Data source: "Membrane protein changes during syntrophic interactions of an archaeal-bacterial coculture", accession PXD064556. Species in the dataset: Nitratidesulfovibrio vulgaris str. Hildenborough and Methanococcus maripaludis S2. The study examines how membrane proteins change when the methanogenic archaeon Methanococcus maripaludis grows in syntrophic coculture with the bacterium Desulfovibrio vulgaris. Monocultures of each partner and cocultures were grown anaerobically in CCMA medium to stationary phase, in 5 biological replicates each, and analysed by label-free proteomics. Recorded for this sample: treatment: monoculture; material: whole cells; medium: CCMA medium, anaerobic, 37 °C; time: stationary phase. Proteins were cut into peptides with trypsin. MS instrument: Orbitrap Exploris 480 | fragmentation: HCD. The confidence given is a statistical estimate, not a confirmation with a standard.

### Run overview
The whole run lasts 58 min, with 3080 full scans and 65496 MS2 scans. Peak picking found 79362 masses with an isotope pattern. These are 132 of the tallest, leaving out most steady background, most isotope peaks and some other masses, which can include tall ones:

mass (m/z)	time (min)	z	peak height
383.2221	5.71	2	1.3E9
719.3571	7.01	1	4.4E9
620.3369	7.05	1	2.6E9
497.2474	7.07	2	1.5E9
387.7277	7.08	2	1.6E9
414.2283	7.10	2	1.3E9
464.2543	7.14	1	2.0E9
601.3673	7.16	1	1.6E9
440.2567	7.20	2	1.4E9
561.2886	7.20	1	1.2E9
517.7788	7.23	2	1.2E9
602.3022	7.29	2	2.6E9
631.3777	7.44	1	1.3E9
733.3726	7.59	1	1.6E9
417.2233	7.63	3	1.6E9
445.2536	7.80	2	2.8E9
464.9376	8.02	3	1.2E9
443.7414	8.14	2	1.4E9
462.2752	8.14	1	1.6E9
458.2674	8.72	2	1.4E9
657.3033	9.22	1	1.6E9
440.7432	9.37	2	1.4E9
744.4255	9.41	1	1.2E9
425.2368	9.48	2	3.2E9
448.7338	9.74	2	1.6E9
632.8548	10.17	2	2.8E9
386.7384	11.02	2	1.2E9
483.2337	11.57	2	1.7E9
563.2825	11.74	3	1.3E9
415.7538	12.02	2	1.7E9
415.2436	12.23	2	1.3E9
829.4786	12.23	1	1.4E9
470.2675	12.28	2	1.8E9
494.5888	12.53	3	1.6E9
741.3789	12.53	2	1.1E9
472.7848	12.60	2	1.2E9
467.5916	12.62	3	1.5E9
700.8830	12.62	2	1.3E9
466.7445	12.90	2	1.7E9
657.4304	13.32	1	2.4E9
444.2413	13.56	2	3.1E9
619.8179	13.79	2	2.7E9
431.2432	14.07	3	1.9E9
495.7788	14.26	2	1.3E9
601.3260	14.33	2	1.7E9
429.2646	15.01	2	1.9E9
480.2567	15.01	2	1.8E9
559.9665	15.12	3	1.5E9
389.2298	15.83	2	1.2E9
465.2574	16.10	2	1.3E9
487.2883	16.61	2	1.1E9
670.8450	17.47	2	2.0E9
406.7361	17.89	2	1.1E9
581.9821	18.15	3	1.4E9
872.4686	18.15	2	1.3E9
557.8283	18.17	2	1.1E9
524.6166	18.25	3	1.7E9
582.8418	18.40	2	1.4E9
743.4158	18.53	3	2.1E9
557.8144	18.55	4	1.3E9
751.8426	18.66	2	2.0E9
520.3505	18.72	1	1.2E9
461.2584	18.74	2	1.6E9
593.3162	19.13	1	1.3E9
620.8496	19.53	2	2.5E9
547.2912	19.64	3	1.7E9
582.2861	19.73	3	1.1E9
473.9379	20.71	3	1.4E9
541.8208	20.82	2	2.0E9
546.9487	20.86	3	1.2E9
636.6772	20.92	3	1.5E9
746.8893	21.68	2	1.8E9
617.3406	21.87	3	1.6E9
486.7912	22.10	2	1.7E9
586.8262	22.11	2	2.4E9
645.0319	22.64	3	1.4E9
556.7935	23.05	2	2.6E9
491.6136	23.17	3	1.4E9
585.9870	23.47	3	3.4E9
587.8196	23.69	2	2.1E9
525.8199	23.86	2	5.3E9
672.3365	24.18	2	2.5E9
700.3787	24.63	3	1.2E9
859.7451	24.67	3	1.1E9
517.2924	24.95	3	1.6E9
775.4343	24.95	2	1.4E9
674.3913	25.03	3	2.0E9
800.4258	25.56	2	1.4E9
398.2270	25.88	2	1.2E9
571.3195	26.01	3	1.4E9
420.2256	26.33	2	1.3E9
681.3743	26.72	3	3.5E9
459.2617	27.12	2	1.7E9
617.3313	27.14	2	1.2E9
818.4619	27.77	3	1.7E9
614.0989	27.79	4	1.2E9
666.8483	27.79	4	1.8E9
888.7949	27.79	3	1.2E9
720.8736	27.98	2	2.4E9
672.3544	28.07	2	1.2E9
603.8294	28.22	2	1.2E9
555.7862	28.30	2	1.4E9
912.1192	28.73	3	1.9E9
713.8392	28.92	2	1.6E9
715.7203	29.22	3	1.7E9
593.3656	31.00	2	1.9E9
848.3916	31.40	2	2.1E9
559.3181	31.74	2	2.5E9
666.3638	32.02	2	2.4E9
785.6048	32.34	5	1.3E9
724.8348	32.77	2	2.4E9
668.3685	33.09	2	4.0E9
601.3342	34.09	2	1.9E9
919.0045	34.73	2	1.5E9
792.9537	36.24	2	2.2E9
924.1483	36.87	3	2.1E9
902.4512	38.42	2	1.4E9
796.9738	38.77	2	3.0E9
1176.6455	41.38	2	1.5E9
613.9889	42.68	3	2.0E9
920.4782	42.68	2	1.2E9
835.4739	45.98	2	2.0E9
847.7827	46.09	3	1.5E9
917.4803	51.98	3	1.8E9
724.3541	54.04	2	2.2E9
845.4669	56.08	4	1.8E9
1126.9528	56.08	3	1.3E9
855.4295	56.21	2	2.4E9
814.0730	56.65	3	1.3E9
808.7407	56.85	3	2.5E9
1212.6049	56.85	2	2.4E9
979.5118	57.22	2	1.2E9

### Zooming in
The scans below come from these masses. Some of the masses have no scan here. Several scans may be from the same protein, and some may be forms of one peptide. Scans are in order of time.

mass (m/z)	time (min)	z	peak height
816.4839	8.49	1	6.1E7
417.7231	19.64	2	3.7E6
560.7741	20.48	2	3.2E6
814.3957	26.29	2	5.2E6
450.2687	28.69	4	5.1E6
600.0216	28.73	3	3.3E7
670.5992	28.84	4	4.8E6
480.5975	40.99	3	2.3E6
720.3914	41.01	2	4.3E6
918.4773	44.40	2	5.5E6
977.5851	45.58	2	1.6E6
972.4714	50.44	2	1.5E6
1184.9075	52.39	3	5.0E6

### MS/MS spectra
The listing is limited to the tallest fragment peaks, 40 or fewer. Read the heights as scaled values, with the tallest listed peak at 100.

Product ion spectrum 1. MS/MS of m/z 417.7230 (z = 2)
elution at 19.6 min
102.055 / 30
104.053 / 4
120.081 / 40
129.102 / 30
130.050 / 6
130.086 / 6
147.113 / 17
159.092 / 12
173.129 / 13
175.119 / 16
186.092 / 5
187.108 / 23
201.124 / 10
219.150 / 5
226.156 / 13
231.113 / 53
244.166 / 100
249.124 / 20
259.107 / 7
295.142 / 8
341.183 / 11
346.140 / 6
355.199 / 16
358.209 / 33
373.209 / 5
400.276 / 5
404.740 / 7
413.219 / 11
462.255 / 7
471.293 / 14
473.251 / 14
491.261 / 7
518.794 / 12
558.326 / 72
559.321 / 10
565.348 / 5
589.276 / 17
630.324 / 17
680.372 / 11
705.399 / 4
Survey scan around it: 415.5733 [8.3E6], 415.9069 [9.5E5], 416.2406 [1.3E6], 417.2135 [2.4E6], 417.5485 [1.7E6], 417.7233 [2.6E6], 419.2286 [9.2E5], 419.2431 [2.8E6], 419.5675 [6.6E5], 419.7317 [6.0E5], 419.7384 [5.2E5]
Call: EFSLNPK
Estimated confidence: 99%
Close rivals: none in contention
Explained peaks: 147.113 -> y1 | 244.166 -> y2 | 358.209 -> y3 | 471.293 -> y4 | 558.326 -> y5 | 705.399 -> y6 | 129.102 -> y1-H2O | 130.086 -> y1-NH3 | 226.156 -> y2-H2O | 341.183 -> y3-NH3 | 259.107 -> b2-H2O | 346.140 -> b3-H2O | 102.055 -> a1 | 249.124 -> a2 | 173.129 -> SL-CO internal | 201.124 -> SL internal | 120.081 -> imm(F)

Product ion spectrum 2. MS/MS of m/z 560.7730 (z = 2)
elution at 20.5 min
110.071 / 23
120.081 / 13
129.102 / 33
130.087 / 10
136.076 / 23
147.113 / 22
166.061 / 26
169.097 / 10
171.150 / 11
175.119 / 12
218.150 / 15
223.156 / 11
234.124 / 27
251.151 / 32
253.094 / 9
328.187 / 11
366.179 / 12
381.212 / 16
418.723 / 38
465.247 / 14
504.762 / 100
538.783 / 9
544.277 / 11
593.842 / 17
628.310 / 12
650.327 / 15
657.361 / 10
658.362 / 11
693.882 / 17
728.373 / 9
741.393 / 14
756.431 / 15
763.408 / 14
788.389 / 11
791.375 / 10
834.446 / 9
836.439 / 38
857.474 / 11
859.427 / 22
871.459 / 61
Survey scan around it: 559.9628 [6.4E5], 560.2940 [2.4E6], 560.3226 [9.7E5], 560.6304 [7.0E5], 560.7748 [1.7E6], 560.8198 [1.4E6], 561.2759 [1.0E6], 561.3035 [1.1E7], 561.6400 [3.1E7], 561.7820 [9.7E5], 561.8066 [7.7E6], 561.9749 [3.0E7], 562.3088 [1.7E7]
Call: NFAEEIQNR
Estimated confidence: 90%
Close rivals: none in contention
Explained peaks: 175.119 -> y1 | 788.389 -> y6 | 859.427 -> y7 | 234.124 -> a2 | 120.081 -> imm(F)
Probably co-isolated: IHDVLYYAK, 2+, precursor 561.31. Ions: 147.113 -> y1 | 218.150 -> y2 | 251.151 -> b2 | 366.179 -> b3 | 381.212 -> y3 | 465.247 -> b4 | 544.277 -> y4 | 657.361 -> y5 | 741.393 -> b6 | 756.431 -> y6 | 871.459 -> y7

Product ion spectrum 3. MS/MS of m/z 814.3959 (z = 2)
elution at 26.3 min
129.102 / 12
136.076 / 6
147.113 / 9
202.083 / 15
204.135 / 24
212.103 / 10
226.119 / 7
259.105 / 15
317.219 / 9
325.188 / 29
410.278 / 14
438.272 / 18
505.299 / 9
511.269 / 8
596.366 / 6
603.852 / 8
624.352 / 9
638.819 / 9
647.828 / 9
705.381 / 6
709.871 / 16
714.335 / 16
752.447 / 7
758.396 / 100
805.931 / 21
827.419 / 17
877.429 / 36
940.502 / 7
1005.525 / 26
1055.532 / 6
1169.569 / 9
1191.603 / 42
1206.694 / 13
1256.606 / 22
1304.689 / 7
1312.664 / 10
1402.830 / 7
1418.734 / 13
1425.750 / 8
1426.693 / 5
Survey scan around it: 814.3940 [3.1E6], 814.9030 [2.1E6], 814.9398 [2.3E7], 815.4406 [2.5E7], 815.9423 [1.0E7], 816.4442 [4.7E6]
Call: NSGLSNDIITDTYSK
Estimated confidence: 99%
Close rivals: none in contention
Explained peaks: 147.113 -> y1 | 714.335 -> y6 | 827.419 -> y7 | 940.502 -> y8 | 1055.532 -> y9 | 1169.569 -> y10 | 1256.606 -> y11 | 202.083 -> b2 | 259.105 -> b3 | 129.102 -> y1-H2O | 136.076 -> imm(Y)
Probably co-isolated: IPNIWKGDAESTIGK, 2+, precursor 814.94. Ions: 204.135 -> y2 | 317.219 -> y3 | 325.188 -> b3 | 438.272 -> b4 | 505.299 -> y5 | 624.352 -> b5 | 705.381 -> y7 | 752.447 -> b6 | 877.429 -> y9 | 1005.525 -> y10 | 1191.603 -> y11 | 1304.689 -> y12 | 1312.664 -> b12 | 1418.734 -> y13 | 1425.750 -> b13

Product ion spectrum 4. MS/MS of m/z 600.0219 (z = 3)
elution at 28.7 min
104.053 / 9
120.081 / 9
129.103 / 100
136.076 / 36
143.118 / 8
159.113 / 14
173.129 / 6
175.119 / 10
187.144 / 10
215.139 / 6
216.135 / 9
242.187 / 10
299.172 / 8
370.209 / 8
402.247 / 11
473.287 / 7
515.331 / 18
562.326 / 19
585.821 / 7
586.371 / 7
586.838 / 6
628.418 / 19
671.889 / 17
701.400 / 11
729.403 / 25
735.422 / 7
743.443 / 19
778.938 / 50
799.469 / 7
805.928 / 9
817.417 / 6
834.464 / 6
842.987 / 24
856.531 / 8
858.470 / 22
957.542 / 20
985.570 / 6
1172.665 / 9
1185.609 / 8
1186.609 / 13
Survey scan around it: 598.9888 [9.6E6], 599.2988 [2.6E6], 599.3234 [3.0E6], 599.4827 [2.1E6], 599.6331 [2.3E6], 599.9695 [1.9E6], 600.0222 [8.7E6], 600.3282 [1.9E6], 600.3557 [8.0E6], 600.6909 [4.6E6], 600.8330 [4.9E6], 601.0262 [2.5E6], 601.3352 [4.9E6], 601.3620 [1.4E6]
Call: IKVDGLSKVDDLNLIR
Estimated confidence: 99%
Close rivals: none in contention
Explained peaks: 175.119 -> y1 | 515.331 -> y4 | 628.418 -> y5 | 743.443 -> y6 | 858.470 -> y7 | 957.542 -> y8 | 1172.665 -> y10 | 586.838 -> y10^2+ | 671.889 -> y12^2+ | 729.403 -> y13^2+ | 778.938 -> y14^2+ | 842.987 -> y15^2+ | 562.326 -> y15^3+ | 242.187 -> b2 | 585.821 -> b11^2+ | 834.464 -> y15-NH3^2+ | 216.135 -> SK internal

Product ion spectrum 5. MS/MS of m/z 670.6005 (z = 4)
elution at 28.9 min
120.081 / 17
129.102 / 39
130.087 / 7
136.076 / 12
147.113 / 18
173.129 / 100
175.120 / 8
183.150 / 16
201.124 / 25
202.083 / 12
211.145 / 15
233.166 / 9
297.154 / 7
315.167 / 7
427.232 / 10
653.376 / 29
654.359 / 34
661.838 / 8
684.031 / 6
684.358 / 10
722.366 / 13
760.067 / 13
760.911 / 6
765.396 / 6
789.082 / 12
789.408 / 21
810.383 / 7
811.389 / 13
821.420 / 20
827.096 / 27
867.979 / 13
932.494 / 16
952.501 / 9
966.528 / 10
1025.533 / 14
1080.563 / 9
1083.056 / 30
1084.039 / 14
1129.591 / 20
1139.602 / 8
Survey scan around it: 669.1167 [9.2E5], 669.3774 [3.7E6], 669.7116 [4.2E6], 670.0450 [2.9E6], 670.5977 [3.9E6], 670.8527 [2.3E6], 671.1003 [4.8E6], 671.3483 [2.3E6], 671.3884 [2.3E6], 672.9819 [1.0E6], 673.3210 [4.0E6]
Call: SINSIDWETIKEENREAFELKK
Estimated confidence: 90%
Close rivals: none in contention
Explained peaks: 147.113 -> y1 | 760.911 -> y12^2+ | 867.979 -> y14^2+ | 932.494 -> y15^2+ | 1025.533 -> y16^2+ | 684.031 -> y16^3+ | 1083.056 -> y17^2+ | 722.366 -> y17^3+ | 1139.602 -> y18^2+ | 760.067 -> y18^3+ | 789.082 -> y19^3+ | 827.096 -> y20^3+ | 201.124 -> b2 | 315.167 -> b3 | 129.102 -> y1-H2O | 130.087 -> y1-NH3 | 297.154 -> b3-H2O | 173.129 -> a2 | 202.083 -> NS internal | 120.081 -> imm(F)

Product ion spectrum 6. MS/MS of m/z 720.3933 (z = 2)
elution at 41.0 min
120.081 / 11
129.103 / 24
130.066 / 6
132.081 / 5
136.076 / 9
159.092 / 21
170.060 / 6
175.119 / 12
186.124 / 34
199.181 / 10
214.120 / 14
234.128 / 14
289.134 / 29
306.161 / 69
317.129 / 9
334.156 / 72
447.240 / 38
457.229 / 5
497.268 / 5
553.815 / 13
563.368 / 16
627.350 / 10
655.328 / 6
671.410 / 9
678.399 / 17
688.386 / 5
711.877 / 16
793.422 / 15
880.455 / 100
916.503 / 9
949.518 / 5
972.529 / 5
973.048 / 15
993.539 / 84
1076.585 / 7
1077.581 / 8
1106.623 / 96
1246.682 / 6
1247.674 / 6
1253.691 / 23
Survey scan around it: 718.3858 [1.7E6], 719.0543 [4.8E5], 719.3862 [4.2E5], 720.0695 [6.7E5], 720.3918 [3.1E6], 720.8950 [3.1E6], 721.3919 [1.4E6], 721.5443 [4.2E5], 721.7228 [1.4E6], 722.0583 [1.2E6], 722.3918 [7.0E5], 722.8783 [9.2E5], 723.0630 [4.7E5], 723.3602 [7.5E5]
Call: WFLISDDFLKR
Estimated confidence: 99%
Close rivals: none in contention
Explained peaks: 175.119 -> y1 | 563.368 -> y4 | 678.399 -> y5 | 793.422 -> y6 | 880.455 -> y7 | 993.539 -> y8 | 497.268 -> y8^2+ | 1106.623 -> y9 | 553.815 -> y9^2+ | 1253.691 -> y10 | 627.350 -> y10^2+ | 334.156 -> b2 | 447.240 -> b3 | 306.161 -> a2 | 711.877 -> precursor-NH3^2+ | 120.081 -> imm(F) | 159.092 -> imm(W)

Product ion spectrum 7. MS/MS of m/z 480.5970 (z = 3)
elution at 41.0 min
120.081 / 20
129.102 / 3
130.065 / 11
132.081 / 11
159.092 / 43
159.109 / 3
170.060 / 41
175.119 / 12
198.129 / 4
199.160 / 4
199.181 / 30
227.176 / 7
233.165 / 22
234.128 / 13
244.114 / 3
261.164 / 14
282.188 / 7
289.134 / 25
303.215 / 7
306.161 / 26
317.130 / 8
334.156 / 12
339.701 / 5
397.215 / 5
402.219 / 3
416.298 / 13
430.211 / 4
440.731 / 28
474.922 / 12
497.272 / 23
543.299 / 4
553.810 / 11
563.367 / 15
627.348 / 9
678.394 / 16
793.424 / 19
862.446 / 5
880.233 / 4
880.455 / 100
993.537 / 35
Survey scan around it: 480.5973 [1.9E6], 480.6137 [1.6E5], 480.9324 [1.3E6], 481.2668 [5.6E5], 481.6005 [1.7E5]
Same neutral mass as scan 6, in a different charge state and at about the same time. The peaks in common include scan 6's y4, y5, y6, y7, y8, y8^2+, y9^2+ and y10^2+.
Call: WFLISDDFLKR
Estimated confidence: 99%
Close rivals: none in contention
Explained peaks: 175.119 -> y1 | 303.215 -> y2 | 416.298 -> y3 | 563.367 -> y4 | 282.188 -> y4^2+ | 678.394 -> y5 | 339.701 -> y5^2+ | 793.424 -> y6 | 397.215 -> y6^2+ | 880.455 -> y7 | 440.731 -> y7^2+ | 993.537 -> y8 | 497.272 -> y8^2+ | 553.810 -> y9^2+ | 627.348 -> y10^2+ | 334.156 -> b2 | 862.446 -> y7-H2O | 306.161 -> a2 | 474.922 -> precursor-NH3^3+ | 199.181 -> LI-CO internal | 227.176 -> LI internal | 120.081 -> imm(F) | 159.092 -> imm(W)

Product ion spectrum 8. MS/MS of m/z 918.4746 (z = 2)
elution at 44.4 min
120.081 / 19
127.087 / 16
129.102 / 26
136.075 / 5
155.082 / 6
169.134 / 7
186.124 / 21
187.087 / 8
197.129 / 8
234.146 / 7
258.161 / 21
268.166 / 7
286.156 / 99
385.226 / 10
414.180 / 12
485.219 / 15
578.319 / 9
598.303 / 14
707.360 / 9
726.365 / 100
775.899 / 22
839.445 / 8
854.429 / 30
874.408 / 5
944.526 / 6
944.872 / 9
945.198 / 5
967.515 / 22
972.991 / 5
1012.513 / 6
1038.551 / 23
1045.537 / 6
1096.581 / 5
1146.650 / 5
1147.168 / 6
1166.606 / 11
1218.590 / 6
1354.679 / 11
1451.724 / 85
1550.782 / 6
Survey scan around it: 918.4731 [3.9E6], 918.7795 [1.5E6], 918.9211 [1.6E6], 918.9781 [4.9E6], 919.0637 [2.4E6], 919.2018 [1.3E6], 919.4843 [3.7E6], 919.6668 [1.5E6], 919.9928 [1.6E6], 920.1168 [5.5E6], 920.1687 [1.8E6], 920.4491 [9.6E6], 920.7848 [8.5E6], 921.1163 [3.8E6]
Call: VWVPGMQAIFESSGLSK
Estimated confidence: 99%
Close rivals: none in contention
Explained peaks: 234.146 -> y2 | 578.319 -> y6 | 707.360 -> y7 | 854.429 -> y8 | 967.515 -> y9 | 1038.551 -> y10 | 1166.606 -> y11 | 1354.679 -> y13 | 1451.724 -> y14 | 726.365 -> y14^2+ | 1550.782 -> y15 | 775.899 -> y15^2+ | 286.156 -> b2 | 385.226 -> b3 | 129.102 -> y1-H2O | 258.161 -> a2 | 127.087 -> PG-CO internal | 155.082 -> PG internal | 169.134 -> VP-CO internal | 197.129 -> VP internal | 414.180 -> PGMQ internal | 485.219 -> PGMQA internal | 598.303 -> PGMQAI internal | 120.081 -> imm(F)

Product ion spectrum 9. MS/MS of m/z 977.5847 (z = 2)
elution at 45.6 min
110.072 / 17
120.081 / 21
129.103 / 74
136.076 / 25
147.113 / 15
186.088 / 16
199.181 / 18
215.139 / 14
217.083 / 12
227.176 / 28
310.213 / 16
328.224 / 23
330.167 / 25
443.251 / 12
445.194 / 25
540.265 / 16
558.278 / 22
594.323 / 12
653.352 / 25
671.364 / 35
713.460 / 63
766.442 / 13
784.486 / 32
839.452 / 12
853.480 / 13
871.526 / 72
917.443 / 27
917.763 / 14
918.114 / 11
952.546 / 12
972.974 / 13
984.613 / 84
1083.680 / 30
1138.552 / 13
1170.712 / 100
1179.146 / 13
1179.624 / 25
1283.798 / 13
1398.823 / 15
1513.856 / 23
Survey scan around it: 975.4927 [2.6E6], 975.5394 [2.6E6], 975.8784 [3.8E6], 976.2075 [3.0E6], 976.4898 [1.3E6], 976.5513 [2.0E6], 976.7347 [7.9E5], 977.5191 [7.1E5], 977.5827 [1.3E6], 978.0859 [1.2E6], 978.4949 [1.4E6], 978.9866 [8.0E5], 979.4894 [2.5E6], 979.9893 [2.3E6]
Call: ILTLDDISVISAPAATIIK
Estimated confidence: 99%
Close rivals: none in contention
Explained peaks: 147.113 -> y1 | 713.460 -> y7 | 871.526 -> y9 | 984.613 -> y10 | 1083.680 -> y11 | 1170.712 -> y12 | 1283.798 -> y13 | 1398.823 -> y14 | 1513.856 -> y15 | 227.176 -> b2 | 328.224 -> b3 | 671.364 -> b6 | 129.103 -> y1-H2O | 310.213 -> b3-H2O | 653.352 -> b6-H2O | 766.442 -> b7-H2O | 952.546 -> b9-H2O | 199.181 -> a2 | 215.139 -> LT internal | 330.167 -> TLD internal | 443.251 -> LTLD internal | 445.194 -> TLDD internal

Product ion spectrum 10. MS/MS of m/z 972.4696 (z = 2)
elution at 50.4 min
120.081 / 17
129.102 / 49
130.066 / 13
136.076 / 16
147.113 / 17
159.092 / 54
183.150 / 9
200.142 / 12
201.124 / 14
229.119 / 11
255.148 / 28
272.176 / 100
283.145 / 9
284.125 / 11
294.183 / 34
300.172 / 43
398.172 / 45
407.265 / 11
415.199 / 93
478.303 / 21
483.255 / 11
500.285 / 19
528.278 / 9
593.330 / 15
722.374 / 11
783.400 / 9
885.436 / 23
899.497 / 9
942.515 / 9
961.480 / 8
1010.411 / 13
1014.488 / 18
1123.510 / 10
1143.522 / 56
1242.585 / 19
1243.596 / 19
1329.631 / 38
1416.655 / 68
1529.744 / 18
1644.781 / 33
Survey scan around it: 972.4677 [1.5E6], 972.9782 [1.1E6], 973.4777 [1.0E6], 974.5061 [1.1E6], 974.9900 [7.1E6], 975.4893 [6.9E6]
Call: WLDISSVEEYEDAIFK
Estimated confidence: 99%
Close rivals: none in contention
Explained peaks: 147.113 -> y1 | 294.183 -> y2 | 407.265 -> y3 | 478.303 -> y4 | 593.330 -> y5 | 722.374 -> y6 | 885.436 -> y7 | 1014.488 -> y8 | 1143.522 -> y9 | 1242.585 -> y10 | 1329.631 -> y11 | 1416.655 -> y12 | 1529.744 -> y13 | 1644.781 -> y14 | 300.172 -> b2 | 415.199 -> b3 | 528.278 -> b4 | 129.102 -> y1-H2O | 783.400 -> b7-H2O | 272.176 -> a2 | 500.285 -> a4 | 201.124 -> IS internal | 229.119 -> LD internal | 120.081 -> imm(F) | 136.076 -> imm(Y) | 159.092 -> imm(W) | 1243.596 -> y10 M+1

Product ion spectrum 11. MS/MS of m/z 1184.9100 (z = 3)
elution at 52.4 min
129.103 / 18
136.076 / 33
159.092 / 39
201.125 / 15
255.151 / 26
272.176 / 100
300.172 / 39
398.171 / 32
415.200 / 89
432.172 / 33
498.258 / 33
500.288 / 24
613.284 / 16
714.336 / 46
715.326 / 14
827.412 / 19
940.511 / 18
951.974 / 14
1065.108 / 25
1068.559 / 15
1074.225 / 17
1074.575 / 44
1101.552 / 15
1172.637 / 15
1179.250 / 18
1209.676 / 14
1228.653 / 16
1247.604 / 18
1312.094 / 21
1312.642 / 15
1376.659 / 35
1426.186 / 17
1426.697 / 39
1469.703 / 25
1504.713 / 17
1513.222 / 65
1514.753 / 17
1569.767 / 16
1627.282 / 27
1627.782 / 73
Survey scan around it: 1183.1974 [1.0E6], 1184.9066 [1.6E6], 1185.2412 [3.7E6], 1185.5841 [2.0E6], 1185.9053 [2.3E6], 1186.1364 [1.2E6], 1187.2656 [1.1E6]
Relative to scan 3, the neutral mass is about 1924.93 Da heavier. Recurring here: scan 3's y6, y7 and y8.
Call: WLDISSVEEYEDAIFKNSGLSNDIITDTYSK
Estimated confidence: 99%
Close rivals: none in contention
Explained peaks: 498.258 -> y4 | 613.284 -> y5 | 714.336 -> y6 | 827.412 -> y7 | 940.511 -> y8 | 1426.697 -> y13 | 1627.782 -> y15 | 951.974 -> y17^2+ | 1101.552 -> y20^2+ | 1247.604 -> y22^2+ | 1376.659 -> y24^2+ | 1426.186 -> y25^2+ | 1469.703 -> y26^2+ | 1513.222 -> y27^2+ | 1569.767 -> y28^2+ | 1627.282 -> y29^2+ | 300.172 -> b2 | 415.200 -> b3 | 129.103 -> y1-H2O | 1504.713 -> y27-NH3^2+ | 272.176 -> a2 | 1179.250 -> precursor-NH3^3+ | 201.125 -> IS internal | 136.076 -> imm(Y) | 159.092 -> imm(W)

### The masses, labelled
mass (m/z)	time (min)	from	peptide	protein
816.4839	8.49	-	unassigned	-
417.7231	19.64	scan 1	EFSLNPK	GH3 auxin-responsive promoter (Q6M015)
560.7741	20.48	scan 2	NFAEEIQNR	GH3 auxin-responsive promoter (Q6M015)
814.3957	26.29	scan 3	NSGLSNDIITDTYSK	GH3 auxin-responsive promoter (Q6M015)
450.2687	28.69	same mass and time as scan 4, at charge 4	IKVDGLSKVDDLNLIR	GH3 auxin-responsive promoter (Q6M015)
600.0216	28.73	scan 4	IKVDGLSKVDDLNLIR	GH3 auxin-responsive promoter (Q6M015)
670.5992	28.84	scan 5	SINSIDWETIKEENREAFELKK	GH3 auxin-responsive promoter (Q6M015)
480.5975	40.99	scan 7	WFLISDDFLKR	GH3 auxin-responsive promoter (Q6M015)
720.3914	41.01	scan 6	WFLISDDFLKR	GH3 auxin-responsive promoter (Q6M015)
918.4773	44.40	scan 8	VWVPGMQAIFESSGLSK	GH3 auxin-responsive promoter (Q6M015)
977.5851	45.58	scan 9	ILTLDDISVISAPAATIIK	GH3 auxin-responsive promoter (Q6M015)
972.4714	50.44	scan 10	WLDISSVEEYEDAIFK	GH3 auxin-responsive promoter (Q6M015)
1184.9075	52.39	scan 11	WLDISSVEEYEDAIFKNSGLSNDIITDTYSK	GH3 auxin-responsive promoter (Q6M015)

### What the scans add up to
- Scans 1, 2, 3, 4, 5, 6, 7, 8, 9, 10 and 11: 10 peptides of GH3 auxin-responsive promoter (MMP0458, Q6M015). These scans cover residues 29-59, 65-71, 110-137, 149-164, 201-219, 233-254 and 263-271 of its 548 residues.